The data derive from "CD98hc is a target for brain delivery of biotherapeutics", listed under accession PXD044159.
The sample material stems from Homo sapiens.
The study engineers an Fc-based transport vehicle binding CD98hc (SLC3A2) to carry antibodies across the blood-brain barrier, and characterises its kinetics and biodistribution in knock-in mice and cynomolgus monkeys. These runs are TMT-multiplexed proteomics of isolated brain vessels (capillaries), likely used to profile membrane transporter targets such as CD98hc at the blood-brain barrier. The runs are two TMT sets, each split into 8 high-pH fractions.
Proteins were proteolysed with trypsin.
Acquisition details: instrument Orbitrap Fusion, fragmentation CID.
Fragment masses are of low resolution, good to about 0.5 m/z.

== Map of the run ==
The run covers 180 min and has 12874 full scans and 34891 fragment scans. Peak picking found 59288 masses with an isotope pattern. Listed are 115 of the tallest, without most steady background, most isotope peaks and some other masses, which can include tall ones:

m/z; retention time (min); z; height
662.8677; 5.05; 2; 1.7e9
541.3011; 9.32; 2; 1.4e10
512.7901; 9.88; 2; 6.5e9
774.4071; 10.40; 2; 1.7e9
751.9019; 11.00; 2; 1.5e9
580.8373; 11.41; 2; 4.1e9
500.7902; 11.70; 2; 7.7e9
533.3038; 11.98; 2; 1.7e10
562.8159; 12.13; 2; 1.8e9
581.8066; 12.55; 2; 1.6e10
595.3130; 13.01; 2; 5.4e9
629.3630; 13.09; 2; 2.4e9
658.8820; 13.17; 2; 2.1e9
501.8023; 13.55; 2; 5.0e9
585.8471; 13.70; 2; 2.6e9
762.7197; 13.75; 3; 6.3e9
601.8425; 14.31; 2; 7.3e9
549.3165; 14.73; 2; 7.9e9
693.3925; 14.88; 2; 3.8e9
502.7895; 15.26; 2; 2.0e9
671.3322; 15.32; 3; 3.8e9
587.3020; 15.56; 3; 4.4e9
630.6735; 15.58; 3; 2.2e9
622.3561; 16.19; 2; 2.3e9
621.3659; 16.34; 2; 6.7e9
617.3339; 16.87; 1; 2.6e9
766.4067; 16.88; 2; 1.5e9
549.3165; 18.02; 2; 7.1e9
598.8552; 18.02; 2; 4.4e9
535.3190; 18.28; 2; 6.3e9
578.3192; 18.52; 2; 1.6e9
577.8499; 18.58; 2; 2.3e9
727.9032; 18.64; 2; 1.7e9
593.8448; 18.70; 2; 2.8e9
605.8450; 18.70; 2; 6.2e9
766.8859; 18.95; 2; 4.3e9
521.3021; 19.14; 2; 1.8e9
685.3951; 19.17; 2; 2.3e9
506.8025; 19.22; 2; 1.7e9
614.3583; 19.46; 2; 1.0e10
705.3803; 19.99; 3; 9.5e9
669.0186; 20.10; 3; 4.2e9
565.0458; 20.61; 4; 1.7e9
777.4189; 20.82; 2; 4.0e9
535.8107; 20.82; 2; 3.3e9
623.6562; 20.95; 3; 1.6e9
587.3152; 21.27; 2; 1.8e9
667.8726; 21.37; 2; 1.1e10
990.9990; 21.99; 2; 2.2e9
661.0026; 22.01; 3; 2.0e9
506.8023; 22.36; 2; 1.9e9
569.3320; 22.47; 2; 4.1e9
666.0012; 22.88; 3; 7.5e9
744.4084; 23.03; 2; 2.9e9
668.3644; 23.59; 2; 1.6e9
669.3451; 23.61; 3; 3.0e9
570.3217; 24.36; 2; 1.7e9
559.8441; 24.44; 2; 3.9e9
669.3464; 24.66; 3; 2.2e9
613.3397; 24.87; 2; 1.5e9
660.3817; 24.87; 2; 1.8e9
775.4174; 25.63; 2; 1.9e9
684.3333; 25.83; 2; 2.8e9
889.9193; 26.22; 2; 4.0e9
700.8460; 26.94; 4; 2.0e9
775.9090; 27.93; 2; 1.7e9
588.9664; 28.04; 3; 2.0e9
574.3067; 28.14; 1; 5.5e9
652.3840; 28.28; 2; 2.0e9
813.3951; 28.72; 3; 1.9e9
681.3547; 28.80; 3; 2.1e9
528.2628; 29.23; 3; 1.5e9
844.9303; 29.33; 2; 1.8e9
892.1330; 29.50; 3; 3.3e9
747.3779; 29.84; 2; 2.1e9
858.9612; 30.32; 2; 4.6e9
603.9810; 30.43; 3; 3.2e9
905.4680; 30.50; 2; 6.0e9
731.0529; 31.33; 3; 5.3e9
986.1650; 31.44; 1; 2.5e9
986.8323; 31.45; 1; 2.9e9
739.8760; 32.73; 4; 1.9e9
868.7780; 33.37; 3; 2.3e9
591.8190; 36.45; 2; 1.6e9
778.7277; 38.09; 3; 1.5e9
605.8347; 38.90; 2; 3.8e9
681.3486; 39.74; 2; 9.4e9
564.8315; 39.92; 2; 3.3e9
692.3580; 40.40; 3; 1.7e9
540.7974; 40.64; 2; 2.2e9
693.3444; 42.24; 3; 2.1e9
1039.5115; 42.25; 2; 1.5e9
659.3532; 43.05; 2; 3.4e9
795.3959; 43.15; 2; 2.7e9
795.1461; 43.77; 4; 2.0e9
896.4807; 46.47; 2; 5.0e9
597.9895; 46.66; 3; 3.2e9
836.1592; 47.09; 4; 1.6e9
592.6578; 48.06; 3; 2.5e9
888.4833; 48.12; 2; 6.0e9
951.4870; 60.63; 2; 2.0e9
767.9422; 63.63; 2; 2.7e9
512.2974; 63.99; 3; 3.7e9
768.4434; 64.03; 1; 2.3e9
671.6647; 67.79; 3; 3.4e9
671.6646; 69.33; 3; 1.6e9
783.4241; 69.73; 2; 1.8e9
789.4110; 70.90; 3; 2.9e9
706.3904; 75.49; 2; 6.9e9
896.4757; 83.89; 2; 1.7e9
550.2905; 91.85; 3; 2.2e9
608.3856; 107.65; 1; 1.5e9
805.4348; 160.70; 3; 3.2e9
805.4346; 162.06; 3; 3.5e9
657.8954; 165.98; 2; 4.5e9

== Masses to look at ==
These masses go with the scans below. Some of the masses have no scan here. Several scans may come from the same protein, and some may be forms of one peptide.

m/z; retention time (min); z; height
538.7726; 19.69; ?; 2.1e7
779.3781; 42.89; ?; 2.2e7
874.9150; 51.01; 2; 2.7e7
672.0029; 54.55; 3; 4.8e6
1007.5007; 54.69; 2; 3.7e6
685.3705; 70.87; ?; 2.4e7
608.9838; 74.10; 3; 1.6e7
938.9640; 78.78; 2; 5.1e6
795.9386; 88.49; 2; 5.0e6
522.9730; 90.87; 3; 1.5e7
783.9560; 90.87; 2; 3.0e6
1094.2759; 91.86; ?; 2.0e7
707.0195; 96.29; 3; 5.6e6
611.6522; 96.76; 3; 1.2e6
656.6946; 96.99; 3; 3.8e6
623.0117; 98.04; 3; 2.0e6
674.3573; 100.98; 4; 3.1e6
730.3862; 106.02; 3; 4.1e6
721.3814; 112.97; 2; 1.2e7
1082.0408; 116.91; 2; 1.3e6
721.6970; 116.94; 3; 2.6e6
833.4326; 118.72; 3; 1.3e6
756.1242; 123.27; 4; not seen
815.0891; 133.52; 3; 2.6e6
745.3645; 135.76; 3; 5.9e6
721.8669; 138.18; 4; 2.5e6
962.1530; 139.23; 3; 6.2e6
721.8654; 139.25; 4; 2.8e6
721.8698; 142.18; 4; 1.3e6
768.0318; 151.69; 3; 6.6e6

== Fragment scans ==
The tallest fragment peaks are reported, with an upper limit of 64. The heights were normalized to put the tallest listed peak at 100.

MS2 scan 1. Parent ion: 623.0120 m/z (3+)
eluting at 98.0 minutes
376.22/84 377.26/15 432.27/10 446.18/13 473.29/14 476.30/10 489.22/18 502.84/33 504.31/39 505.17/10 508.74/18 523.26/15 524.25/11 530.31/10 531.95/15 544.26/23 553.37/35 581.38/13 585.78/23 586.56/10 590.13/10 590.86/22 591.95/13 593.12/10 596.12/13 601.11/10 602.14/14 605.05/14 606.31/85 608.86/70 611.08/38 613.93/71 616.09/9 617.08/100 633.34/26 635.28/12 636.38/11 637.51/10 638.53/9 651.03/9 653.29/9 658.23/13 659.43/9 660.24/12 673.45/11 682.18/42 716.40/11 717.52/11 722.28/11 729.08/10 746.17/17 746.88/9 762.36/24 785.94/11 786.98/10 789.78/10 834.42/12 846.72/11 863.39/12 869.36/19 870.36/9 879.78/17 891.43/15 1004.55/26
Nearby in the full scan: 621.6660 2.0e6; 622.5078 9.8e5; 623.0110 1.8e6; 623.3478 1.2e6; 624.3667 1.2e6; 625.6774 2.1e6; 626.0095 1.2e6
Annotation: 376.22 (y1 +K[+229.1629]); 504.31 (y2 +Q); 633.34 (y3 +E); 762.36 (y4 +E); 863.39 (y5 +T); 581.38 (y9++); 834.42 (b6); 891.43 (b7 +G); 446.18 (b7++); 1004.55 (b8 +L); 502.84 (b8++); 682.18 (b11++ +TEE); 608.86 (b10-H2O++); 746.17 (y12++ or b12++); 617.08 (parent-H2O+++); 505.17 (y2 iso1)
Sequence: [+229.1629]-FTVEGAGLTEEQK[+229.1629] (prob. 99%)
From: Protein-glutamine gamma-glutamyltransferase 2 (TGM2, P21980)

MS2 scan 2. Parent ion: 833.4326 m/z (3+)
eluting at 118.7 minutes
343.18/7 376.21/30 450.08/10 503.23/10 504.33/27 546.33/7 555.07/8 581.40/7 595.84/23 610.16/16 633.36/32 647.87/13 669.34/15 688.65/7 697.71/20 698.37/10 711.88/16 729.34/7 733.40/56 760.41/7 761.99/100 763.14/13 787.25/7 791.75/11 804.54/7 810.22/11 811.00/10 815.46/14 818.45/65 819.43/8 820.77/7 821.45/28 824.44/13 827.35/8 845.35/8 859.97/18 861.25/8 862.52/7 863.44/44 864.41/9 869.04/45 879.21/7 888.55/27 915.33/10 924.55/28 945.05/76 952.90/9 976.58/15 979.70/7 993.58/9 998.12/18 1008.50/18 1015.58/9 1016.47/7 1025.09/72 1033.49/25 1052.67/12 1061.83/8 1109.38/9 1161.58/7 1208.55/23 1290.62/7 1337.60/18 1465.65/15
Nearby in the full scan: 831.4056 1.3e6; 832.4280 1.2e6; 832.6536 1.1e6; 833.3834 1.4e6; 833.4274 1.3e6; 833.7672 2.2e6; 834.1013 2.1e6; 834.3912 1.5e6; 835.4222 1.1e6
Relative to scan 1, this peptide measures about 631.26 Da heavier. Recurring here: scan 1's y1, y2, y3, y5 and y9++. Shifted by that mass, divided by the ion's charge: that scan's b6 to 1465.65 (b12 here), b7++ to 761.99 (b13++ here), b8++ to 818.45 (b14++ here), b11++ to 998.12 (b17++ here).
Annotation: 376.21 (y1 +K[+229.1629]); 504.33 (y2 +Q); 633.36 (y3 +E); 863.44 (y5 +TE); 976.58 (y6 +L); 1033.49 (y7 +G); 1161.58 (y9 +GA); 581.40 (y9++); 1290.62 (y10 +E); 760.41 (b5); 1008.50 (b7 +TF); 1109.38 (b8 +T); 1208.55 (b9 +V); 1337.60 (b10 +E); 669.34 (b10++); 697.71 (b11++ +G); 1465.65 (b12 +A); 733.40 (b12++); 761.99 (b13++ +G); 818.45 (b14++ +L); 869.04 (b15++ +T); 998.12 (b17++ +EE); 1061.83 (b18++ +Q); 845.35 (y5-H2O); 1015.58 (y7-H2O); 595.84 (b9-H2O++); 859.97 (b15-H2O++); 924.55 (b16-H2O++); 827.35 (parent-H2O+++); 864.41 (y5 iso1)
Sequence: [+229.1629]-ALEGC[+57.0215]TFTVEGAGLTEEQK[+229.1629] (prob. 99%)
From: Protein-glutamine gamma-glutamyltransferase 2 (TGM2, P21980)

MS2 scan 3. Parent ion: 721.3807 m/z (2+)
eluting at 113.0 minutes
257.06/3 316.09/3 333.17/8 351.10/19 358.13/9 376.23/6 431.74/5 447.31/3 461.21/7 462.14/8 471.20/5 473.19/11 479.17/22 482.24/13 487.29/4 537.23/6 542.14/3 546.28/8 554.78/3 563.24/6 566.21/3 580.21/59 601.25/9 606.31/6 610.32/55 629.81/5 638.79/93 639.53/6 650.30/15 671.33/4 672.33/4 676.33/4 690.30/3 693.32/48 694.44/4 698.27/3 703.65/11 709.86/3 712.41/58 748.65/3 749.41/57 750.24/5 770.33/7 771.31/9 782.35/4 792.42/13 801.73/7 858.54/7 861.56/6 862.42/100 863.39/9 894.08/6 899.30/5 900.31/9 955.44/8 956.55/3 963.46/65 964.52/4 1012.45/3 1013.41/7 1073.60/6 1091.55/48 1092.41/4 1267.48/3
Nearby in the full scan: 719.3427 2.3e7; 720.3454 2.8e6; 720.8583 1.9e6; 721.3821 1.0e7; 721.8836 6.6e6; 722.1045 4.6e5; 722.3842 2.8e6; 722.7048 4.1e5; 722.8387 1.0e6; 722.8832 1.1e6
Annotation: 351.10 (y3 +QGF); 479.17 (y4 +Q); 580.21 (y5 +T); 693.32 (y6 +L); 792.42 (y7 +V); 955.44 (y8 +Y); 358.13 (b1 +[+229.1629]-Q); 487.29 (b2 +E); 650.30 (b3 +Y); 749.41 (b4 +V); 862.42 (b5 +L); 963.46 (b6 +T); 1091.55 (b7 +Q); 333.17 (y3-H2O); 461.21 (y4-H2O); 462.14 (y4-NH3); 563.24 (y5-NH3); 676.33 (y6-NH3); 1073.60 (b7-H2O); 712.41 (parent-H2O++); 694.44 (y6 iso1); 750.24 (b4 iso1); 863.39 (b5 iso1); 956.55 (y8 iso1); 964.52 (b6 iso1); 1092.41 (b7 iso1)
Sequence: [+229.1629]-QEYVLTQQGF (prob. 99%)
From: Protein-glutamine gamma-glutamyltransferase 2 (TGM2, P21980)

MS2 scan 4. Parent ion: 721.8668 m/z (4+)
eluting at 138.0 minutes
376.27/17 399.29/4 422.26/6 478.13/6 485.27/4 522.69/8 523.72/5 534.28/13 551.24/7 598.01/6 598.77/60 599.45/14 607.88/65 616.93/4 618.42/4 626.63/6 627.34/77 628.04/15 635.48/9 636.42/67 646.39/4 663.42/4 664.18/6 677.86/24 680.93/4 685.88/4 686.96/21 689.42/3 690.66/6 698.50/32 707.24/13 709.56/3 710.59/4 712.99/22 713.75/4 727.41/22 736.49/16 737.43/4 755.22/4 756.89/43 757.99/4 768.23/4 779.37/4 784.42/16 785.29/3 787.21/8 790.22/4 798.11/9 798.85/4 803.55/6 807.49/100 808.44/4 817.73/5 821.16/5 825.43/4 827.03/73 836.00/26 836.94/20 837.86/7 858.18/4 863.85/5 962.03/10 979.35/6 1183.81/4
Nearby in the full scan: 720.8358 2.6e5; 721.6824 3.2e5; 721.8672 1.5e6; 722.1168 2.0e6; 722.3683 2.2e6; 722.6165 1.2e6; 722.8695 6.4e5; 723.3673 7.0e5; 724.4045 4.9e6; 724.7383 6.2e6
Annotation: 376.27 (y1 +K[+229.1629]); 534.28 (y3 +GT); 607.88 (y10++); 636.42 (y11++ +G); 686.96 (y12++ +T); 736.49 (y13++ +V); 478.13 (b4); 664.18 (b6 +SV); 779.37 (b7 +D); 979.35 (b9 +SL); 707.24 (b13++); 756.89 (b14++ +V); 807.49 (b15++ +T); 836.00 (b16++ +G); 727.41 (y13-H2O++); 698.50 (b13-H2O++); 827.03 (b16-H2O++)
Sequence: NYEASVDSLTFSVVTGPAPSQEAGTK[+229.1629] (prob. 90%)
From: Protein-glutamine gamma-glutamyltransferase 2 (TGM2, P21980)

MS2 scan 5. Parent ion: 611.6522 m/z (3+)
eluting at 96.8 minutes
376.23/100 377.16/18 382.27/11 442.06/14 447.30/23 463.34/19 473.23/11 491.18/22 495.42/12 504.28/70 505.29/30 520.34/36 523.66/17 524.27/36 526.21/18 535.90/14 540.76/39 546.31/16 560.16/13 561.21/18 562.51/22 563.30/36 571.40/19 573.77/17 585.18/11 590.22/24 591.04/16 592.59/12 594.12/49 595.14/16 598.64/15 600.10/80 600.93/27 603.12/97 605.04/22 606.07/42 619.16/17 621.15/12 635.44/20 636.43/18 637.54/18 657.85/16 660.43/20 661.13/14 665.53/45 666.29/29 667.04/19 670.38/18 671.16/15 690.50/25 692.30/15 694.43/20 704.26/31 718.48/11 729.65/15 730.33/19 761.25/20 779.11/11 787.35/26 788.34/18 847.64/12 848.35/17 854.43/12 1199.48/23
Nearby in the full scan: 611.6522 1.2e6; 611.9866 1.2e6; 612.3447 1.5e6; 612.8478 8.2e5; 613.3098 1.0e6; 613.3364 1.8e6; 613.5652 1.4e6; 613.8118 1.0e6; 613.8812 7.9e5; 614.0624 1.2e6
Annotation: 376.23 (y1 +K[+229.1629]); 504.28 (y2 +Q); 635.44 (y3 +M); 692.30 (y4 +G); 495.42 (y7++ +PEA); 524.27 (y8++ +G); 573.77 (y9++ +V); 637.54 (y10++ +Q); 560.16 (b5); 787.35 (b7 +QV); 535.90 (b10++ +GPE); 571.40 (b11++ +A); 600.10 (b12++ +G); 665.53 (b13++ +M); 729.65 (b14++ +Q); 670.38 (b6-H2O); 377.16 (y1 iso1); 505.29 (y2 iso1)
Sequence: SPFEVQVGPEAGMQK[+229.1629] (prob. 99%)
From: Filamin-B (FLNB, O75369)

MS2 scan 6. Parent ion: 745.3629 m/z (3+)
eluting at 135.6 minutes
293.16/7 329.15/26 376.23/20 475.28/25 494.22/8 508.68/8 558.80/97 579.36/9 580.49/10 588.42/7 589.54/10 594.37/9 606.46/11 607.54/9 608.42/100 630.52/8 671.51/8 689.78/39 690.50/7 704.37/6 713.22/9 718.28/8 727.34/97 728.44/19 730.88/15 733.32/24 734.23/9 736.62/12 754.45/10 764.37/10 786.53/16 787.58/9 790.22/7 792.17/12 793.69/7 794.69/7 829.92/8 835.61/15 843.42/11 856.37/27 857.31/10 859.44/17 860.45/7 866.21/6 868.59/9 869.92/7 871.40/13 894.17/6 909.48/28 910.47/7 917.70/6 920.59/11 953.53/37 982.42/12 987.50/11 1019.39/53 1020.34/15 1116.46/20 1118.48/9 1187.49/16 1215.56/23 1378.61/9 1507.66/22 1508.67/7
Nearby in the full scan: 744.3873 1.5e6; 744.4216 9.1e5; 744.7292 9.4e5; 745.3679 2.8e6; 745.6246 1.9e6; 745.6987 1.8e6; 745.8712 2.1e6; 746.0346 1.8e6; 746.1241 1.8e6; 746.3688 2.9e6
Annotation: 329.15 (y3 +PGR); 727.34 (y6 +PDW); 856.37 (y7 +E); 1019.39 (y8 +Y); 1118.48 (y9 +V); 859.44 (b5); 987.50 (b6 +Q); 494.22 (b6++); 1116.46 (b7 +E); 558.80 (b7++); 1215.56 (b8 +V); 608.42 (b8++); 1378.61 (b9 +Y); 689.78 (b9++); 1507.66 (b10 +E); 754.45 (b10++); 953.53 (b13++ +PDW); 718.28 (a4); 728.44 (y6 iso1); 857.31 (y7 iso1); 1020.34 (y8 iso1); 1508.67 (b10 iso1)
Sequence: [+229.1629]-LNEC[+57.0215]LQEVYEPDWPGR (prob. 99%)
From: Myc box-dependent-interacting protein 1 (BIN1, O00499)

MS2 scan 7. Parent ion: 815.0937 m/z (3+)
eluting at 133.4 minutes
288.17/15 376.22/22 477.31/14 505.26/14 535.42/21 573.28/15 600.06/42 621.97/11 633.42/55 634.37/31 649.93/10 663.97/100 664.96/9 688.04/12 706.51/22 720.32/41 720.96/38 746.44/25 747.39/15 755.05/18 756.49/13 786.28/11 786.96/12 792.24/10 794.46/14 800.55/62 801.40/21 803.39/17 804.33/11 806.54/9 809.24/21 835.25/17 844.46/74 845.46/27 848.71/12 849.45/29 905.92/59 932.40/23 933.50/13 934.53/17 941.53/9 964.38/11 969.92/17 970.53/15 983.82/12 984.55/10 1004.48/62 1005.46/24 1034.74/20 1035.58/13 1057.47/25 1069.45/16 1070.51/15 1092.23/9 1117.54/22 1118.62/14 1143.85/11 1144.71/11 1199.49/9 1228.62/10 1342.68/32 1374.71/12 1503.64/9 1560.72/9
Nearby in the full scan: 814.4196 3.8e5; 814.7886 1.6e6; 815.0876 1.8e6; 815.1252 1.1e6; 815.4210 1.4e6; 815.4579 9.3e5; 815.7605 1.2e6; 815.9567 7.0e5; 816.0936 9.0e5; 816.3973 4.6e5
Annotation: 376.22 (y1 +K[+229.1629]); 505.26 (y2 +E); 747.39 (y4 +LE); 844.46 (y5 +P); 1004.48 (y6 +C[+57.0215]); 1117.54 (y7 +I); 1374.71 (y9 +EQ); 688.04 (y9++); 756.49 (y10++ +H); 932.40 (b6); 1069.45 (b7 +H); 535.42 (b7++); 600.06 (b8++ +E); 663.97 (b9++ +Q); 720.32 (b10++ +I); 800.55 (b11++ +C[+57.0215]); 905.92 (b13++ +PL); 969.92 (b14++ +E); 1034.74 (b15++ +E); 1228.62 (y8-NH3); 809.24 (parent-H2O+++); 845.46 (y5 iso1); 933.50 (b6 iso1); 1005.46 (y6 iso1); 1118.62 (y7 iso1)
Sequence: [+229.1629]-ELSEIMHEQIC[+57.0215]PLEEK[+229.1629] (prob. 99%)
From: Isoform 4 of Dedicator of cytokinesis protein 9 (DOCK9, Q9BZ29-4)

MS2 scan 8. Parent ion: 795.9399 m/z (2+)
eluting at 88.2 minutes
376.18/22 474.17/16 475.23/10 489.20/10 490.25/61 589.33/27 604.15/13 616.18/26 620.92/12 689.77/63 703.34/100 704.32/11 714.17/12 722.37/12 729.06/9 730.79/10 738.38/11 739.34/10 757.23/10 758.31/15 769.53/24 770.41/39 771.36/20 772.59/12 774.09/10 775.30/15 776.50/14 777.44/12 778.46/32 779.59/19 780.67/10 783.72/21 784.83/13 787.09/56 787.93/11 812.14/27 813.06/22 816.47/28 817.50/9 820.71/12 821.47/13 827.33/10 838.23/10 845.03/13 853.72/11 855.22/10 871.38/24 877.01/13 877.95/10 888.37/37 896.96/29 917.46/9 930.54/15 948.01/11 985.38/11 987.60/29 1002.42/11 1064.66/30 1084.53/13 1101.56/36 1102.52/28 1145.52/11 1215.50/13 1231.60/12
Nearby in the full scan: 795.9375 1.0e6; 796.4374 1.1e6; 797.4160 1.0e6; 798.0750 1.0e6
Annotation: 376.18 (y1 +K[+229.1629]); 490.25 (y2 +N); 589.33 (y3 +V); 703.34 (y4 +N); 816.47 (y5 +I); 930.54 (y6 +N); 987.60 (y7 +G); 1102.52 (y8 +D); 1231.60 (y9 +E); 689.77 (y10++ +F); 489.20 (b4); 604.15 (b5 +D); 775.30 (b7 +GN); 888.37 (b8 +I); 1002.42 (b9 +N); 1101.56 (b10 +V); 1215.50 (b11 +N); 757.23 (b7-H2O); 758.31 (b7-NH3); 871.38 (b8-NH3); 985.38 (b9-NH3); 1084.53 (y8-H2O or b10-NH3); 787.09 (parent-H2O++); 704.32 (y4 iso1); 817.50 (y5 iso1)
Sequence: IVFEDGNINVNK[+229.1629] (prob. 99%)
From: Dihydropyrimidinase-related protein 1 (CRMP1, Q14194)

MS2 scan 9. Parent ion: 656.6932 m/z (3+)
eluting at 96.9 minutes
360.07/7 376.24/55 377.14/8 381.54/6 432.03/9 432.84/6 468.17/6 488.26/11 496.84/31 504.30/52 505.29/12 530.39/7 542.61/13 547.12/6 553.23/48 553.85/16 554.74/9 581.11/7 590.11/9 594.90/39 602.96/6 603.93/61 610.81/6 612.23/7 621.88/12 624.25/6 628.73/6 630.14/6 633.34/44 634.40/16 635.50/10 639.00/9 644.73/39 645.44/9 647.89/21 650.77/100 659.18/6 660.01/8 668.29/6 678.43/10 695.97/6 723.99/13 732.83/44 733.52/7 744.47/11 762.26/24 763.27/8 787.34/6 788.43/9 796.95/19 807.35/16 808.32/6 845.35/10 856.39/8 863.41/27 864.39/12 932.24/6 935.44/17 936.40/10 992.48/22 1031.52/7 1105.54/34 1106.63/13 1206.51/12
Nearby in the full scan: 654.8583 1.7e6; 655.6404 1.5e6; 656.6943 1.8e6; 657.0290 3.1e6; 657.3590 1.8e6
Relative to scan 1, this peptide measures about 101.04 Da heavier. The peaks in common include scan 1's y1, y2, y3, y4 and y5. Shifted by that mass, divided by the ion's charge: scan 1's b6 to 935.44 (b7 here), b7 to 992.48 (b8 here), b7++ to 496.84 (b8++ here), b8 to 1105.54 (b9 here), b11++ to 732.83 (b12++ here).
Annotation: 376.24 (y1 +K[+229.1629]); 504.30 (y2 +Q); 633.34 (y3 +E); 762.26 (y4 +E); 863.41 (y5 +T); 678.43 (b4); 807.35 (b5 +E); 935.44 (b7 +GA); 468.17 (b7++); 992.48 (b8 +G); 496.84 (b8++); 1105.54 (b9 +L); 1206.51 (b10 +T); 603.93 (b10++); 668.29 (b11++ +E); 732.83 (b12++ +E); 796.95 (b13++ +Q); 845.35 (y5-H2O); 594.90 (b10-H2O++); 723.99 (b12-H2O++); 553.23 (b9++ or y8++); 650.77 (parent-H2O+++); 377.14 (y1 iso1); 505.29 (y2 iso1); 634.40 (y3 iso1); 763.27 (y4 iso1); 808.32 (b5 iso1); 936.40 (b7 iso1); 1106.63 (b9 iso1)
Sequence: [+229.1629]-TFTVEGAGLTEEQK[+229.1629] (prob. 99%)
From: Protein-glutamine gamma-glutamyltransferase 2 (TGM2, P21980)

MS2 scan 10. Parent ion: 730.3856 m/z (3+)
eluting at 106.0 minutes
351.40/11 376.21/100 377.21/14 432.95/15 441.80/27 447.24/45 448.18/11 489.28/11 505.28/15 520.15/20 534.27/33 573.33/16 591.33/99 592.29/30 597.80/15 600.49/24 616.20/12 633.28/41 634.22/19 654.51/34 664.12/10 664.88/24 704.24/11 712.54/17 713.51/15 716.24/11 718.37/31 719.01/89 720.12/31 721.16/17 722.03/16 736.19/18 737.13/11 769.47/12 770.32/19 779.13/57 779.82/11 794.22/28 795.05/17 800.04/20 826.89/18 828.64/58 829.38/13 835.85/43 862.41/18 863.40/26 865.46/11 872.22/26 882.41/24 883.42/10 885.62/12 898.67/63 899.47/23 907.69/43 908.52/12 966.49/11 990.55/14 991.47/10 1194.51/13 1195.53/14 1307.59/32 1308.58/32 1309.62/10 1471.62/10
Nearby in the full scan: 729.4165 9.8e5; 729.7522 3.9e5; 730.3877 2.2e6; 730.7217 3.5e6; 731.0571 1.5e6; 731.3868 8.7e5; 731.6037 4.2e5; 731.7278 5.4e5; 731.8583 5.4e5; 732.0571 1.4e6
Annotation: 376.21 (y1 +K[+229.1629]); 447.24 (y2 +A); 534.27 (y3 +S); 591.33 (y4 +G); 882.41 (y6 +YQ); 441.80 (y6++); 600.49 (y9++ +GFI); 779.13 (y12++ +TQQ); 835.85 (y13++ +L); 966.49 (y15++ +YV); 520.15 (b4); 633.28 (b5 +L); 862.41 (b7 +TQ); 990.55 (b8 +Q); 1194.51 (b10 +GF); 597.80 (b10++); 1307.59 (b11 +I); 654.51 (b11++); 800.04 (b13++ +YQ); 828.64 (b14++ +G); 907.69 (b16++ +SA); 573.33 (y4-H2O); 616.20 (b5-NH3); 716.24 (b6-H2O); 898.67 (b16-H2O++); 377.21 (y1 iso1); 448.18 (y2 iso1); 592.29 (y4 iso1); 634.22 (b5 iso1); 883.42 (y6 iso1); 991.47 (b8 iso1); 1308.58 (b11 iso1)
Sequence: QEYVLTQQGFIYQGSAK[+229.1629] (prob. 99%)
From: Protein-glutamine gamma-glutamyltransferase 2 (TGM2, P21980)

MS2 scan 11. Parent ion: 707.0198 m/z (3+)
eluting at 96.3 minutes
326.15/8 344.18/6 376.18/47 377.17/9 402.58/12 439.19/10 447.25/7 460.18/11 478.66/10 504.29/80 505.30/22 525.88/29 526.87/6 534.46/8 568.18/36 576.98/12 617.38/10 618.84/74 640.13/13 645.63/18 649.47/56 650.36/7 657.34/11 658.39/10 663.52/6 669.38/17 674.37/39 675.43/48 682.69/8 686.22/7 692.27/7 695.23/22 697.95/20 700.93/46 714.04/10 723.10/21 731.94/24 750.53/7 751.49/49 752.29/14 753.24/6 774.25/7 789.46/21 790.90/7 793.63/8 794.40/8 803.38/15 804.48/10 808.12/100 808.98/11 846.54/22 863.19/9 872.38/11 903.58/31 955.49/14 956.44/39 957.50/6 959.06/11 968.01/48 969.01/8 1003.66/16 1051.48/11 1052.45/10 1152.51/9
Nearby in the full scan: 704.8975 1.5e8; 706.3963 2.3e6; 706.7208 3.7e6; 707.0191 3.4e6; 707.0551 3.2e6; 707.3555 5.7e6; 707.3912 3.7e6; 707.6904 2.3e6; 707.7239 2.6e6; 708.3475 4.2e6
Annotation: 376.18 (y1 +K[+229.1629]); 504.29 (y2 +Q); 525.88 (y6++); 618.84 (y7++ +W); 675.43 (y8++ +L); 731.94 (y9++ +L); 789.46 (y10++ +D); 846.54 (y11++ +N); 903.58 (y12++ +N); 968.01 (y13++ +E); 1003.66 (y14++ +A); 657.34 (b6); 808.12 (b13++); 872.38 (b14++ +Q); 1051.48 (b9-H2O); 649.47 (b11-H2O++); 700.93 (parent-H2O+++); 377.17 (y1 iso1); 505.30 (y2 iso1)
Sequence: IAENNDLLWMDYHQK[+229.1629] (prob. 99%)
From: Myc box-dependent-interacting protein 1 (BIN1, O00499)

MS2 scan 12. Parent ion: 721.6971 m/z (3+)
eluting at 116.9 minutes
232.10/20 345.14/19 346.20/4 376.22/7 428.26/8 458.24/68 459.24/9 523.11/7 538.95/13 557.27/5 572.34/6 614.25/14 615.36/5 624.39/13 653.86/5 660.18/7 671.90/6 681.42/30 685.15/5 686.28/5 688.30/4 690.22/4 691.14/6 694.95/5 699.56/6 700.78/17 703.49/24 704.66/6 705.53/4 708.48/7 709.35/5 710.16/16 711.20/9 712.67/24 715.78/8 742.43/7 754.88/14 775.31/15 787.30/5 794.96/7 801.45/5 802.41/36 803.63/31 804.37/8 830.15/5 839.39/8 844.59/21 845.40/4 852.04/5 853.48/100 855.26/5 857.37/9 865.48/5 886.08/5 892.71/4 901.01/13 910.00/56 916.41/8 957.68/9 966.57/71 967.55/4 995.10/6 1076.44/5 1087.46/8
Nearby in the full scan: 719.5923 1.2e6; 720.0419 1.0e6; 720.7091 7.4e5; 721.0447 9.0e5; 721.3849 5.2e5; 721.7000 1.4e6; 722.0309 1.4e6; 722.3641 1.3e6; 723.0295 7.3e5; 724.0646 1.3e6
Annotation: 232.10 (y2 +GR); 345.14 (y3 +L); 458.24 (y4 +L); 557.27 (y5 +V); 614.25 (y6 +G); 742.43 (y7 +Q); 857.37 (y8 +D); 1087.46 (y10 +N[+0.9840]D); 624.39 (y11++ +C[+57.0215]); 681.42 (y12++ +N); 428.26 (b2 +[+229.1629]-VV); 572.34 (b4 +SG); 703.49 (b5 +M); 802.41 (b6 +V); 916.41 (b7 +N); 1076.44 (b8 +C[+57.0215]); 538.95 (b8++); 653.86 (b10++ +N[+0.9840]D); 775.31 (b12++ +DQ); 853.48 (b14++ +GV); 910.00 (b15++ +L); 966.57 (b16++ +L); 995.10 (b17++ +G); 839.39 (y8-H2O); 844.59 (b14-H2O++); 901.01 (b15-H2O++); 957.68 (b16-H2O++); 459.24 (y4 iso1); 615.36 (y6 iso1); 704.66 (b5 iso1)
Sequence: [+229.1629]-VVSGMVNC[+57.0215]N[+0.9840]DDQGVLLGR (prob. 95%)
From: Protein-glutamine gamma-glutamyltransferase 2 (TGM2, P21980)

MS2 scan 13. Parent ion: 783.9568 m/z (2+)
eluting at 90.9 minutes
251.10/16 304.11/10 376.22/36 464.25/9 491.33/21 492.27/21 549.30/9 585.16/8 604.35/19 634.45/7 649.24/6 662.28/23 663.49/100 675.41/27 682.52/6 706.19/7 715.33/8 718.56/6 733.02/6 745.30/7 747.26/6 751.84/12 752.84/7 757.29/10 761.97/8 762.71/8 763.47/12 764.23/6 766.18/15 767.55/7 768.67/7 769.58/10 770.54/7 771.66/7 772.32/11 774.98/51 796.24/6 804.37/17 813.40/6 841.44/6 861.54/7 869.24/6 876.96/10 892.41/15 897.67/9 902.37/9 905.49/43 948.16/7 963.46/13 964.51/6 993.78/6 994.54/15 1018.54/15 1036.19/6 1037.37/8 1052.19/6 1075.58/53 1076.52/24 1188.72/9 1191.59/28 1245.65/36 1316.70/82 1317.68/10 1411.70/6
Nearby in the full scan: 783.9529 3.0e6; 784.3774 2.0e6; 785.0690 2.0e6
Annotation: 376.22 (y1 +K[+229.1629]); 491.33 (y2 +D); 604.35 (y3 +I); 675.41 (y4 +A); 804.37 (y5 +E); 905.49 (y6 +T); 1018.54 (y7 +L); 1075.58 (y8 +G); 1188.72 (y9 +L); 1245.65 (y10 +G); 1316.70 (y11 +A); 715.33 (y12++ +L); 251.10 (b2 +HL); 492.27 (b5 +AGL); 549.30 (b6 +G); 662.28 (b7 +L); 763.47 (b8 +T); 892.41 (b9 +E); 963.46 (b10 +A); 1191.59 (b12 +ID); 1411.70 (y12-H2O); 304.11 (b3-H2O); 745.30 (b8-H2O); 464.25 (a5); 634.45 (a7); 774.98 (parent-H2O++); 964.51 (b10 iso1); 1317.68 (y11 iso1)
Sequence: HLAGLGLTEAIDK[+229.1629] (prob. 99%)
From: Serpin H1 (SERPINH1, P50454)

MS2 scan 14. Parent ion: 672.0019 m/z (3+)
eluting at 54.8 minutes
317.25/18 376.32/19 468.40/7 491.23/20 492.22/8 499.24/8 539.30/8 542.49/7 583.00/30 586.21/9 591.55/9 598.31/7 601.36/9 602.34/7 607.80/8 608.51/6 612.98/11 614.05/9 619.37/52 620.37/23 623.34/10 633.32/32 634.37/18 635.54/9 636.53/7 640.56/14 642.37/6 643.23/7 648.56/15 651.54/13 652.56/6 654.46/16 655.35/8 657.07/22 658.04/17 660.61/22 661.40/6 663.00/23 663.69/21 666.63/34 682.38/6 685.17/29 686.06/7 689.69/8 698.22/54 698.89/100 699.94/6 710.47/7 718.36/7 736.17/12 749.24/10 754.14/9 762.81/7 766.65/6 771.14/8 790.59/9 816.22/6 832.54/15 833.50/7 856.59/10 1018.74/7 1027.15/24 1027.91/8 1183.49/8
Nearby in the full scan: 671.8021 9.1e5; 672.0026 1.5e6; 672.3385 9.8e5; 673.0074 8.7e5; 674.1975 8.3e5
Annotation: 376.32 (y1 +K[+229.1629]); 491.23 (y2 +D); 619.37 (y3 +Q); 718.36 (y4 +V); 832.54 (y5 +N); 1018.74 (y7 +SV); 633.32 (y9++ +SC[+57.0215]); 586.21 (b4); 749.24 (b5 +Y); 542.49 (b8++ +SC[+57.0215]S); 698.22 (b11++ +VNV); 601.36 (y3-H2O); 583.00 (b9-H2O++); 317.25 (a1); 492.22 (y2 iso1); 620.37 (y3 iso1); 833.50 (y5 iso1)
Sequence: [+229.1629]-DSGPYSC[+57.0215]SVNVQDK[+229.1629] (prob. 99%)
From: Endothelial cell-selective adhesion molecule (ESAM, Q96AP7)

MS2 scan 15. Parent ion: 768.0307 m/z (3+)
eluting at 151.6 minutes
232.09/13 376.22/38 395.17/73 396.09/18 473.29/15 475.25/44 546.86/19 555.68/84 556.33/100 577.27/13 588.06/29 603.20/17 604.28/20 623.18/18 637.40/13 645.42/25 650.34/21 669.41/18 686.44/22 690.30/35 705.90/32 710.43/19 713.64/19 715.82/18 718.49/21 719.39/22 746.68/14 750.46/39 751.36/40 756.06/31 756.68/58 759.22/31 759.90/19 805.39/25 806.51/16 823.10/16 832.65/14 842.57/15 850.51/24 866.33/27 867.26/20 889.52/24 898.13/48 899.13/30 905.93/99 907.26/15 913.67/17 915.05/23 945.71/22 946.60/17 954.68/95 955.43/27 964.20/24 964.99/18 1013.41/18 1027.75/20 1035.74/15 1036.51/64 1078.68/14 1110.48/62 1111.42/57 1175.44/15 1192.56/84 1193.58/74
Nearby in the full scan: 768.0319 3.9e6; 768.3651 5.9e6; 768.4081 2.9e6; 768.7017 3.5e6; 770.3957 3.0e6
Annotation: 232.09 (y2 +GR); 395.17 (y3 +Y); 623.18 (y5 +DI); 751.36 (y6 +Q); 376.22 (y6++); 866.33 (y7 +D); 1013.41 (y8 +F); 1110.48 (y9 +P); 555.68 (y9++); 577.27 (b3 +[+229.1629]-AFE); 690.30 (b4 +L); 805.39 (b5 +D); 1192.56 (b9); 645.42 (b10++ +P); 898.13 (b14++); 954.68 (b15++ +I); 546.86 (y9-H2O++); 396.09 (y3 iso1); 806.51 (b5 iso1); 1193.58 (b9 iso1)
Sequence: [+229.1629]-AFELDTDGNPFDQDIYGR (prob. 99%)
From: Serpin H1 (SERPINH1, P50454)

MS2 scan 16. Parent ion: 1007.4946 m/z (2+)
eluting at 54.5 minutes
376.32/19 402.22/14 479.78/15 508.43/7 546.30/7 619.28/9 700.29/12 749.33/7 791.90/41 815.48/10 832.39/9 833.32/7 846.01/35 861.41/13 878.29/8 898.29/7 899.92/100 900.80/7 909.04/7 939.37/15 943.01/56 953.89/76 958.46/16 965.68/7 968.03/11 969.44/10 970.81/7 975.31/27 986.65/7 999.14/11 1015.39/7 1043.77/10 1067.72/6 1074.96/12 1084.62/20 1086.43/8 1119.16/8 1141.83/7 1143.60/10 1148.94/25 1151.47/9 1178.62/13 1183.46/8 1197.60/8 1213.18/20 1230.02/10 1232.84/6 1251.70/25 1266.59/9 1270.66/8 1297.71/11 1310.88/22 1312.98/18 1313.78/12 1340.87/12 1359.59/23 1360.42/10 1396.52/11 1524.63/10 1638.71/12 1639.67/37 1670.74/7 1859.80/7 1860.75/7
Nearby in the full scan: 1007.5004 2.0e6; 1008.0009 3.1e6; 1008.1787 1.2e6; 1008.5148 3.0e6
The same neutral mass as scan 14, in a different charge state and at about the same time. Shared peaks include scan 14's b5, y1, y3 and y5.
Annotation: 376.32 (y1 +K[+229.1629]); 619.28 (y3 +QD); 832.39 (y5 +NV); 1178.62 (y8 +C[+57.0215]SV); 791.90 (y12++); 749.33 (b5); 1638.71 (b13); 700.29 (y4-H2O); 815.48 (y5-NH3)
Sequence: [+229.1629]-DSGPYSC[+57.0215]SVNVQDK[+229.1629] (prob. 90%)
From: Endothelial cell-selective adhesion molecule (ESAM, Q96AP7)

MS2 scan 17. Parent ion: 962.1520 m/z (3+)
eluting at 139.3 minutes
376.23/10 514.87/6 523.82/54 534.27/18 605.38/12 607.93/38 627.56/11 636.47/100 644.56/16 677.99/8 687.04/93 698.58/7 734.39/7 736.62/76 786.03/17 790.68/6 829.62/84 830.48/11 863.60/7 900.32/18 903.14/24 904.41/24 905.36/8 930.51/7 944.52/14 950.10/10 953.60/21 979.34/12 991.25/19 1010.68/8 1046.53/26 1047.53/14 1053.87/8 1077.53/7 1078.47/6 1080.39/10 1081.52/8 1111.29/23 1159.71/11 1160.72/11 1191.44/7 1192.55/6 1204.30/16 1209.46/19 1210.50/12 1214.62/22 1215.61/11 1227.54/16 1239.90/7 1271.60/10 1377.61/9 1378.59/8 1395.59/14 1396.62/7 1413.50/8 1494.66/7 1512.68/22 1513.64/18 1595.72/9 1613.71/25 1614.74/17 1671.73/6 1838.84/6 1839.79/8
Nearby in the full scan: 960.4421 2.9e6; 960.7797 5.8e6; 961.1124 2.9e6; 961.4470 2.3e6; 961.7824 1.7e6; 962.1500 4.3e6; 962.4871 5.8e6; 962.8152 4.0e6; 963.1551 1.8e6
The same neutral mass as scan 4, in a different charge state. Recurring here: scan 4's b9, y1, y3, y10++, y11++, y12++ and y13++.
Annotation: 376.23 (y1 +K[+229.1629]); 534.27 (y3 +GT); 605.38 (y4 +A); 734.39 (y5 +E); 1046.53 (y8 +PSQ); 523.82 (y8++); 1214.62 (y10 +PA); 607.93 (y10++); 1271.60 (y11 +G); 636.47 (y11++); 687.04 (y12++ +T); 736.62 (y13++ +V); 786.03 (y14++ +V); 829.62 (y15++ +S); 903.14 (y16++ +F); 953.60 (y17++ +T); 1053.87 (y19++ +SL); 1111.29 (y20++ +D); 1160.72 (y21++ +V); 1204.30 (y22++ +S); 1239.90 (y23++ +A); 979.34 (b9); 1080.39 (b10 +T); 1227.54 (b11 +F); 1413.50 (b13 +SV); 1512.68 (b14 +V); 1613.71 (b15 +T); 1838.84 (b18 +GPA); 944.52 (y17-H2O++); 1209.46 (b11-H2O); 1395.59 (b13-H2O); 698.58 (b13-H2O++); 1494.66 (b14-H2O); 1595.72 (b15-H2O); 1047.53 (y8 iso1); 1081.52 (b10 iso1); 1215.61 (y10 iso1); 1513.64 (b14 iso1); 1614.74 (b15 iso1); 1839.79 (b18 iso1)
Sequence: NYEASVDSLTFSVVTGPAPSQEAGTK[+229.1629] (prob. 99%)
From: Protein-glutamine gamma-glutamyltransferase 2 (TGM2, P21980)

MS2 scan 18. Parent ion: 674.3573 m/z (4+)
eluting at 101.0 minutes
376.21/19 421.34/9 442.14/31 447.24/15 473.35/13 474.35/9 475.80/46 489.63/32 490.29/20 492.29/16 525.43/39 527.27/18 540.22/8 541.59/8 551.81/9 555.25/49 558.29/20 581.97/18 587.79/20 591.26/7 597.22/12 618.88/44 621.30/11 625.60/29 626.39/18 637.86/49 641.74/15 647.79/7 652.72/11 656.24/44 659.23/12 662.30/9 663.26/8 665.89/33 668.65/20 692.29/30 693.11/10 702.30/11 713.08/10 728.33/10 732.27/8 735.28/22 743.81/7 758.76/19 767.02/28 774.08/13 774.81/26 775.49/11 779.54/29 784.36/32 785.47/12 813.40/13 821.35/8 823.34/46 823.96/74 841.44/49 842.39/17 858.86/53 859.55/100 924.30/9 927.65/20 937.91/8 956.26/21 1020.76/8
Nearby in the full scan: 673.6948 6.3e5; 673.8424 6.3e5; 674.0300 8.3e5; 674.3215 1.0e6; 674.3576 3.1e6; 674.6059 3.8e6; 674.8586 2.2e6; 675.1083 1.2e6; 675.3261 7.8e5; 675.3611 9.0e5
Annotation: 421.34 (y3 +VFR); 492.29 (y4 +A); 621.30 (y5 +E); 692.29 (y6 +A); 821.35 (y7 +E); 767.02 (y13++); 823.34 (y14++ +L); 858.86 (y15++ +A); 927.65 (y16++ +H); 618.88 (y16+++); 956.26 (y17++ +G); 637.86 (y17+++); 1020.76 (y18++ +E); 558.29 (b4); 784.36 (b6 +PE); 841.44 (b7 +G); 489.63 (b8++ +H); 525.43 (b9++ +A); 540.22 (b4-H2O); 473.35 (a3); 625.60 (b11++ or b16+++); 693.11 (y6 iso1); 785.47 (b6 iso1); 842.39 (b7 iso1)
Sequence: [+229.1629]-GITGPEGHALSRPEELEAEAVFR (prob. 99%)
From: Dihydropyrimidinase-related protein 1 (CRMP1, Q14194)

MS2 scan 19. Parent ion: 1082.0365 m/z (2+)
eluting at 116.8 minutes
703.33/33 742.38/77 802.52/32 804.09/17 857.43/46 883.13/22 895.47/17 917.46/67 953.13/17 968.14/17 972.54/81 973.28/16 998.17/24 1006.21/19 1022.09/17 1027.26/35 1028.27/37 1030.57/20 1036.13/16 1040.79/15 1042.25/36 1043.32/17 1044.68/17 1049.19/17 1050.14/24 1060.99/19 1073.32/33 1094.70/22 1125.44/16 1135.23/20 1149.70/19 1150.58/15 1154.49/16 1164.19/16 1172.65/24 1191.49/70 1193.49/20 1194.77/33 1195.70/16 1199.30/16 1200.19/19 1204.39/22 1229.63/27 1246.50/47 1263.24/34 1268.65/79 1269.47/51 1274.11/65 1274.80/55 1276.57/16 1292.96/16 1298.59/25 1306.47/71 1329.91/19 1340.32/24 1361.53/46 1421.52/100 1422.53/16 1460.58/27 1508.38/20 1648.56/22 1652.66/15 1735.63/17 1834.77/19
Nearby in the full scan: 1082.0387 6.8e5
The same neutral mass as scan 12, in a different charge state and at about the same time. A modification may sit on another residue here, which would move the fragments between the two sites. The peaks in common include scan 12's b5, b6, y7 and y8.
Annotation: 742.38 (y7); 857.43 (y8 +D); 972.54 (y9 +D); 1246.50 (y11 +C[+57.0215]N); 1361.53 (y12 +N[+0.9840]); 1460.58 (y13 +V); 1648.56 (y15 +GM); 1735.63 (y16 +S); 1834.77 (y17 +V); 703.33 (b5); 802.52 (b6 +V); 917.46 (b7 +N[+0.9840]); 1191.49 (b9 +C[+57.0215]N); 1306.47 (b10 +D); 1421.52 (b11 +D); 1073.32 (parent-H2O++); 1422.53 (b11 iso1)
Sequence: [+229.1629]-VVSGMVN[+0.9840]C[+57.0215]NDDQGVLLGR (prob. 95%)
From: Protein-glutamine gamma-glutamyltransferase 2 (TGM2, P21980)

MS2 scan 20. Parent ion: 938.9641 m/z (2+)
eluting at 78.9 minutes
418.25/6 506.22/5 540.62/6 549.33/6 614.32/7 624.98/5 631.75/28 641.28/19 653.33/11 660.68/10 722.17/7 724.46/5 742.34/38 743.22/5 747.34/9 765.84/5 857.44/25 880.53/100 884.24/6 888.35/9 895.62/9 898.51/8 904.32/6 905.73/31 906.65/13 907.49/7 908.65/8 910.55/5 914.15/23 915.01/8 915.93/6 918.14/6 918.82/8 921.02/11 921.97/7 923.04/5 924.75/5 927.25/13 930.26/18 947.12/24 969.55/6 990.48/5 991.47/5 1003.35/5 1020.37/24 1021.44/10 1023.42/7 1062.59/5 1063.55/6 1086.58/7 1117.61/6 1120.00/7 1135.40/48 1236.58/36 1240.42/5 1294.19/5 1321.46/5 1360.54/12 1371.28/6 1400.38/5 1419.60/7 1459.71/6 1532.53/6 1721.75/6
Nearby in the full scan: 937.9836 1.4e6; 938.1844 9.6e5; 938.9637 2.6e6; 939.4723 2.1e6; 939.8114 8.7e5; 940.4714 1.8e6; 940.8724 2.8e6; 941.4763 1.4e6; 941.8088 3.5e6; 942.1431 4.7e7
Compared with scan 19, this peptide measures about 286.14 Da lighter. Recurring here: scan 19's y7 and y8. Moved by the same mass: that scan's b10 to 1020.37 (b7 here), b11 to 1135.40 (b8 here).
Annotation: 742.34 (y7); 857.44 (y8 +D); 1086.58 (y10 +ND); 1360.54 (y12 +NC[+57.0215]); 1459.71 (y13 +V); 418.25 (b2 +[+229.1629]-GM); 1020.37 (b7); 1135.40 (b8 +D); 1419.60 (b11 +QGV); 1532.53 (b12 +L); 724.46 (y7-H2O); 888.35 (b6-NH3); 1003.35 (b7-NH3); 743.22 (y7 iso1); 1021.44 (b7 iso1)
Sequence: [+229.1629]-GMVNC[+57.0215]NDDQGVLLGR (prob. 99%)
From: Protein-glutamine gamma-glutamyltransferase 2 (TGM2, P21980)

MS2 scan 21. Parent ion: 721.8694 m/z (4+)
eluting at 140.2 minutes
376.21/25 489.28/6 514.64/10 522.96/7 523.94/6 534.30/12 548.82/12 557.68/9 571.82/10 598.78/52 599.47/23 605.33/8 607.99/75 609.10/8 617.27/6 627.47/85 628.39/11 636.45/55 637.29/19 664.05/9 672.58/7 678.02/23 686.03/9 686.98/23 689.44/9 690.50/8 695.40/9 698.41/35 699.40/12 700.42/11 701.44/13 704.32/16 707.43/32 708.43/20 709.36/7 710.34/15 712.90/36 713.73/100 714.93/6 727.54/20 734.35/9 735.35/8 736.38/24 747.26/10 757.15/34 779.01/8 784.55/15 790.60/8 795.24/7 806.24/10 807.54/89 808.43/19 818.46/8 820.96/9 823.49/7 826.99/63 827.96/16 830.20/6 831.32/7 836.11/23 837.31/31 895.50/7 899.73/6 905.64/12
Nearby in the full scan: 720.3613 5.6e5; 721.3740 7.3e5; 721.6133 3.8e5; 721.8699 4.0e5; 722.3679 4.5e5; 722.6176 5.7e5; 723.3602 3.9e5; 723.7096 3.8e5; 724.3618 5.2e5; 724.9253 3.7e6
The same precursor as scan 4, but 2 min later. The peaks in common include that scan's b14++, b15++, b16++, y1, y3, y10++, y12++ and y13++.
Annotation: 376.21 (y1 +K[+229.1629]); 534.30 (y3 +GT); 605.33 (y4 +A); 734.35 (y5 +E); 607.99 (y10++); 686.98 (y12++ +TG); 736.38 (y13++ +V); 707.43 (b13++); 757.15 (b14++ +V); 807.54 (b15++ +T); 836.11 (b16++ +G); 698.41 (b13-H2O++); 826.99 (b16-H2O++)
Sequence: NYEASVDSLTFSVVTGPAPSQEAGTK[+229.1629] (prob. 90%)
From: Protein-glutamine gamma-glutamyltransferase 2 (TGM2, P21980)

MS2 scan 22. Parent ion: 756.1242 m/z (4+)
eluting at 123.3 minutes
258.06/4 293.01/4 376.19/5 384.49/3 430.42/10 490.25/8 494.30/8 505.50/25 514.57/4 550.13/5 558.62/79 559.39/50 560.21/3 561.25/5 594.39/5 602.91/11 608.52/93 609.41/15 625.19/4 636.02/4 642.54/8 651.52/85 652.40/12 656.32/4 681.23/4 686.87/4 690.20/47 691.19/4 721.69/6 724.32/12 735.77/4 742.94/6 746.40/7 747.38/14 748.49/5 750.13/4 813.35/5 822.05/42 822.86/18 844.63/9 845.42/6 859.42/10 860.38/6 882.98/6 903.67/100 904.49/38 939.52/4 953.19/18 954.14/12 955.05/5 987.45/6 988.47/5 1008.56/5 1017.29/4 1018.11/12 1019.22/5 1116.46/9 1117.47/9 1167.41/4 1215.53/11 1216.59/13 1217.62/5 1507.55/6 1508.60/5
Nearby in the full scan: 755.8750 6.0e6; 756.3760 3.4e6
Annotation: 376.19 (y1 +K[+229.1629]); 490.25 (y2 +N); 561.25 (y3 +A); 690.20 (y4 +E); 558.62 (y8++); 651.52 (y9++ +W); 505.50 (y11+++ +PD); 822.05 (y12++ +E); 903.67 (y13++ +Y); 602.91 (y13+++); 953.19 (y14++ +V); 1017.29 (y15++ +E); 747.38 (b4); 1117.47 (b7 +LQE); 1216.59 (b8 +V); 1008.56 (y15-H2O++); 430.42 (a2 or b5++); 691.19 (y4 iso1); 748.49 (b4 iso1); 1217.62 (b8 iso1)
Sequence: [+229.1629]-LN[+0.9840]EC[+57.0215]LQEVYEPDWPGRDEANK[+229.1629] (prob. 65%); [+229.1629]-LNEC[+57.0215]LQ[+0.9840]EVYEPDWPGRDEANK[+229.1629] (prob. 20%); [+229.1629]-LNEC[+57.0215]LQEVYEPDWPGRDEANK[+229.1629] selected as M+1 (prob. 10%)
From: Myc box-dependent-interacting protein 1 (BIN1, O00499)

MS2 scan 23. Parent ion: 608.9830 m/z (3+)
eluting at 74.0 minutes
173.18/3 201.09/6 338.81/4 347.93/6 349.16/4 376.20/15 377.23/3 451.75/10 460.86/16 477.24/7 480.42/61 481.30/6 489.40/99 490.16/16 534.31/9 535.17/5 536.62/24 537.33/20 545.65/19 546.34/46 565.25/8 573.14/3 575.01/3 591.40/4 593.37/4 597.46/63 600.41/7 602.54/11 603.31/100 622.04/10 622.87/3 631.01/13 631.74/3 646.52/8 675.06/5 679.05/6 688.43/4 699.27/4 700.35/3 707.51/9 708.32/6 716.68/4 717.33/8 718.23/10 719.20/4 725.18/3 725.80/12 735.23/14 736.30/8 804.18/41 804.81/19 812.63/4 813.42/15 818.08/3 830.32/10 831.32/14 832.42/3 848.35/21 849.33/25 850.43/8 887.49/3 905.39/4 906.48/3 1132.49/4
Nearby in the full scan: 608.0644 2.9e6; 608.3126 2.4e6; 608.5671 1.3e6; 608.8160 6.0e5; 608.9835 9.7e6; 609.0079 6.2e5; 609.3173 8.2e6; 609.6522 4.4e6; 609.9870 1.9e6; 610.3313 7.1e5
Annotation: 376.20 (y1 +K[+229.1629]); 477.24 (y2 +T); 534.31 (y3 +G); 460.86 (y6++ +PEC[+57.0215]); 489.40 (y7++ +G); 545.65 (y8++ +L); 602.54 (y9++ +I); 631.01 (y10++ +G); 201.09 (b2 +TV); 565.25 (b5 +SYN); 735.23 (b7 +GI); 848.35 (b8 +L); 905.39 (b9 +G); 646.52 (b12++ +PEC[+57.0215]); 725.80 (b14++ +GT); 480.42 (y7-H2O++); 718.23 (b7-NH3); 830.32 (b8-H2O); 831.32 (b8-NH3); 173.18 (a2); 603.31 (parent-H2O+++); 377.23 (y1 iso1); 719.20 (b7-NH3 iso1); 736.30 (b7 iso1); 832.42 (b8-NH3 iso1)
Sequence: TVSYNGILGPEC[+57.0215]GTK[+229.1629] (prob. 99%)
From: Protein-glutamine gamma-glutamyltransferase 2 (TGM2, P21980)

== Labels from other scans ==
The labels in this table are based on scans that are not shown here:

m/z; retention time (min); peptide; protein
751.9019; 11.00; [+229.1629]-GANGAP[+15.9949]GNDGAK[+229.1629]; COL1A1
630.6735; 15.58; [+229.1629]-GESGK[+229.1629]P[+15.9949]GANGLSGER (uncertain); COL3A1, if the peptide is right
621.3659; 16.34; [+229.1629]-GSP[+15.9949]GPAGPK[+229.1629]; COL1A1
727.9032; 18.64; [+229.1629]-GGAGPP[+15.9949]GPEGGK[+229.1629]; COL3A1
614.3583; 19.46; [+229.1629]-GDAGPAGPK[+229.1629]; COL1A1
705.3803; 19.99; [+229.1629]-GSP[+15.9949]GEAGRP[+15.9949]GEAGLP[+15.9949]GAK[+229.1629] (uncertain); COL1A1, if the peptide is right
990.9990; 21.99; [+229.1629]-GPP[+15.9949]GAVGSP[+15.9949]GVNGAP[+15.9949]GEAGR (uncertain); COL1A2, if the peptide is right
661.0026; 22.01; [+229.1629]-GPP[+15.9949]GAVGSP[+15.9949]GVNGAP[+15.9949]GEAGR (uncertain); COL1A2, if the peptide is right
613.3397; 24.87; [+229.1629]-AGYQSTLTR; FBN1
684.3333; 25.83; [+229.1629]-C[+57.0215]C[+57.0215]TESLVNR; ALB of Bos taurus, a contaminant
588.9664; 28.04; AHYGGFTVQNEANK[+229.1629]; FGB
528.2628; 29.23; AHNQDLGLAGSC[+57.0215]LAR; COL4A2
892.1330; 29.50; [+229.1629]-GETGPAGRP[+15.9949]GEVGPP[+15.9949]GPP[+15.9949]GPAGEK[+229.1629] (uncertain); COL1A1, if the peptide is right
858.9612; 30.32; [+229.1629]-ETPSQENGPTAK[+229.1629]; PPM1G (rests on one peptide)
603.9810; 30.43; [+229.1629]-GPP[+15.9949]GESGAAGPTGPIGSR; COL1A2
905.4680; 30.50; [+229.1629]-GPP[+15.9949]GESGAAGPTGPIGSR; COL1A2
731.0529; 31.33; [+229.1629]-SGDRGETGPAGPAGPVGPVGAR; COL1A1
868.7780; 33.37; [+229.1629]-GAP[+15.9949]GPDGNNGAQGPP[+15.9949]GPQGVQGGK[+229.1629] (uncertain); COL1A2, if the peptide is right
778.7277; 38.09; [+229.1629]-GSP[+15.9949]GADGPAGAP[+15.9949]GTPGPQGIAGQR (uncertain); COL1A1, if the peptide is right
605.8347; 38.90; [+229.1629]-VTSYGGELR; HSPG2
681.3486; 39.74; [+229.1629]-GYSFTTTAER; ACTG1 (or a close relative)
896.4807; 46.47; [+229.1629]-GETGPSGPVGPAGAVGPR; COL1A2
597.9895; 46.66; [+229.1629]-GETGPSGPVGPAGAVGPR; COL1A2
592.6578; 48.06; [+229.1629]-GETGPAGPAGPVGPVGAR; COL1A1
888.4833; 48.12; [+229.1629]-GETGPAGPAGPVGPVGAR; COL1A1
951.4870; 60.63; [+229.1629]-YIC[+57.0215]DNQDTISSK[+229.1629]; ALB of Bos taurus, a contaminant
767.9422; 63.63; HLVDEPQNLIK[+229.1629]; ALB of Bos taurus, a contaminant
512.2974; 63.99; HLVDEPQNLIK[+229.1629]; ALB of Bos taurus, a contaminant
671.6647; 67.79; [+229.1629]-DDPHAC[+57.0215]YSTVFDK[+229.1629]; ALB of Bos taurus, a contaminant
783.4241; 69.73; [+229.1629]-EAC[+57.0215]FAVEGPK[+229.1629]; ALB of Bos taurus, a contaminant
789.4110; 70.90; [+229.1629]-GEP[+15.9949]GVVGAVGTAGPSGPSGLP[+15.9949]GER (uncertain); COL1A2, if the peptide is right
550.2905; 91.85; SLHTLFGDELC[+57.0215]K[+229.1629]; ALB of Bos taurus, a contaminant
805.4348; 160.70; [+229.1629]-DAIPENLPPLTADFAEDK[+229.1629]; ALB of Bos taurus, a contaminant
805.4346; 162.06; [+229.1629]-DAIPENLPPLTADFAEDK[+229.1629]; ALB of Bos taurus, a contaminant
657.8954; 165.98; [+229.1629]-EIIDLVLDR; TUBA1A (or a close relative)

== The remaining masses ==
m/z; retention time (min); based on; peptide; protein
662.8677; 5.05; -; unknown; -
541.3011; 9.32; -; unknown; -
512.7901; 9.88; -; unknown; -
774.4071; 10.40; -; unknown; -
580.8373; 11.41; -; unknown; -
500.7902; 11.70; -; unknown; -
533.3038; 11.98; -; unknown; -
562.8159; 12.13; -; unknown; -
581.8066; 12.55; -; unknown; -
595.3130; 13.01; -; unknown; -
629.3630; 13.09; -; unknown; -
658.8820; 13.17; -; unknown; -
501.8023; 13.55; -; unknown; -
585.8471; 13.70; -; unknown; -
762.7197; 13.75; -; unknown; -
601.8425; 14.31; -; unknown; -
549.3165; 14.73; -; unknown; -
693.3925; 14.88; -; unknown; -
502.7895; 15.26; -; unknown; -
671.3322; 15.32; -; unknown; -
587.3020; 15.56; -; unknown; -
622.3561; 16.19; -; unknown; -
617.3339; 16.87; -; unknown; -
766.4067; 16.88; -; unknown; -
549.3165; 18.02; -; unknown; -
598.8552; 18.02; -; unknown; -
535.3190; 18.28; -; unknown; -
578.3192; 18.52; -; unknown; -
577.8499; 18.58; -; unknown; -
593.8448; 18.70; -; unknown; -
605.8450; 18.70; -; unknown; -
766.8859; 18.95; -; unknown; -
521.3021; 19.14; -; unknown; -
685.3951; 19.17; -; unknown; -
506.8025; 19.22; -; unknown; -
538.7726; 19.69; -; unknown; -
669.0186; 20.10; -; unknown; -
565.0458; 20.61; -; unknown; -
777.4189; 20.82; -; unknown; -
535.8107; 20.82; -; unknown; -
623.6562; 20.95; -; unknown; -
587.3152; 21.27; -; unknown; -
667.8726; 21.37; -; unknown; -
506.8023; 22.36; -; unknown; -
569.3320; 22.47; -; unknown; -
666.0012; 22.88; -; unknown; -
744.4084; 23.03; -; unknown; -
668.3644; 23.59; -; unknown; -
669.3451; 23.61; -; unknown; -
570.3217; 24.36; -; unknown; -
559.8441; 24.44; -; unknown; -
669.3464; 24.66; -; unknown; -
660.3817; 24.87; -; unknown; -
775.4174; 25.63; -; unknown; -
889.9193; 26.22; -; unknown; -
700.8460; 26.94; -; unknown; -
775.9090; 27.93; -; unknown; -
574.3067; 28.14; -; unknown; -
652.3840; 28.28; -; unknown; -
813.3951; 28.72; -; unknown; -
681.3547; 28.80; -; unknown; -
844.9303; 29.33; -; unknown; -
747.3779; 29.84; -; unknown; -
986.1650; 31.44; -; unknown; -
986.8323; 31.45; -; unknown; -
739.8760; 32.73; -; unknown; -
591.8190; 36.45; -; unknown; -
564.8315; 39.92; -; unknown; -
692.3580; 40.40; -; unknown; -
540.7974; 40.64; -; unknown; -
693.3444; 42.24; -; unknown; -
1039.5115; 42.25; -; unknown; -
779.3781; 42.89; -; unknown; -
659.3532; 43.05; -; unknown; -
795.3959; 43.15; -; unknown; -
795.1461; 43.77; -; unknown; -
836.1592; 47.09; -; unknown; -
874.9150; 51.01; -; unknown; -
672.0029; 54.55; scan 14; [+229.1629]-DSGPYSC[+57.0215]SVNVQDK[+229.1629]; ESAM
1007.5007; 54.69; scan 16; [+229.1629]-DSGPYSC[+57.0215]SVNVQDK[+229.1629]; ESAM
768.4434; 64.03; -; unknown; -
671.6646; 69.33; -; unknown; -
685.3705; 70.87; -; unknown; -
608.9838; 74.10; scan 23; TVSYNGILGPEC[+57.0215]GTK[+229.1629]; TGM2
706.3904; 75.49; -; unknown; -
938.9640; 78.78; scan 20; [+229.1629]-GMVNC[+57.0215]NDDQGVLLGR; TGM2
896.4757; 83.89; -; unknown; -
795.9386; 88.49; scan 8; IVFEDGNINVNK[+229.1629]; CRMP1
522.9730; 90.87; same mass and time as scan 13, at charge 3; HLAGLGLTEAIDK[+229.1629]; SERPINH1
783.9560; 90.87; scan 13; HLAGLGLTEAIDK[+229.1629]; SERPINH1
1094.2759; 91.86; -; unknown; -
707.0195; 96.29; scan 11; IAENNDLLWMDYHQK[+229.1629]; BIN1
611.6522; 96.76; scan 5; SPFEVQVGPEAGMQK[+229.1629]; FLNB
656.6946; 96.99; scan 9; [+229.1629]-TFTVEGAGLTEEQK[+229.1629]; TGM2
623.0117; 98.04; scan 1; [+229.1629]-FTVEGAGLTEEQK[+229.1629]; TGM2
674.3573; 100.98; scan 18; [+229.1629]-GITGPEGHALSRPEELEAEAVFR; CRMP1
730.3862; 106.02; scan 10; QEYVLTQQGFIYQGSAK[+229.1629]; TGM2
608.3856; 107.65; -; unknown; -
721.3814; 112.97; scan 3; [+229.1629]-QEYVLTQQGF; TGM2
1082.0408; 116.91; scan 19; [+229.1629]-VVSGMVN[+0.9840]C[+57.0215]NDDQGVLLGR; TGM2
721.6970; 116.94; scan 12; [+229.1629]-VVSGMVNC[+57.0215]N[+0.9840]DDQGVLLGR; TGM2
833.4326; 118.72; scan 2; [+229.1629]-ALEGC[+57.0215]TFTVEGAGLTEEQK[+229.1629]; TGM2
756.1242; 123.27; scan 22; [+229.1629]-LN[+0.9840]EC[+57.0215]LQEVYEPDWPGRDEANK[+229.1629] (modification uncertain); BIN1
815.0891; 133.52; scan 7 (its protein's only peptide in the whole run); [+229.1629]-ELSEIMHEQIC[+57.0215]PLEEK[+229.1629]; DOCK9 (rests on one peptide)
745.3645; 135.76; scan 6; [+229.1629]-LNEC[+57.0215]LQEVYEPDWPGR; BIN1
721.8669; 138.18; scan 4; NYEASVDSLTFSVVTGPAPSQEAGTK[+229.1629]; TGM2
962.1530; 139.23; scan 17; NYEASVDSLTFSVVTGPAPSQEAGTK[+229.1629]; TGM2
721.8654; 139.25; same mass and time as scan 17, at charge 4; NYEASVDSLTFSVVTGPAPSQEAGTK[+229.1629]; TGM2
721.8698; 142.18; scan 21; NYEASVDSLTFSVVTGPAPSQEAGTK[+229.1629]; TGM2
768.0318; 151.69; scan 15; [+229.1629]-AFELDTDGNPFDQDIYGR; SERPINH1

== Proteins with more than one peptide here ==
- Scans 1, 2, 3, 4, 9, 10, 12, 17, 19, 20, 21 and 23: 9 peptides of Protein-glutamine gamma-glutamyltransferase 2 (TGM2, P21980). These scans cover residues 49-74, 157-173, 223-240, 513-527 and 616-634 of its 687 residues.
- Scans 6, 11 and 22: 3 peptides of Myc box-dependent-interacting protein 1 (BIN1, O00499). These scans cover residues 82-117 of its 593 residues.
- Scans 8 and 18: 2 peptides of Dihydropyrimidinase-related protein 1 (CRMP1, Q14194). These scans cover residues 216-238 and 452-463 of its 572 residues.
- Scans 13 and 15: 2 peptides of Serpin H1 (SERPINH1, P50454). These scans cover residues 320-332 and 356-373 of its 418 residues.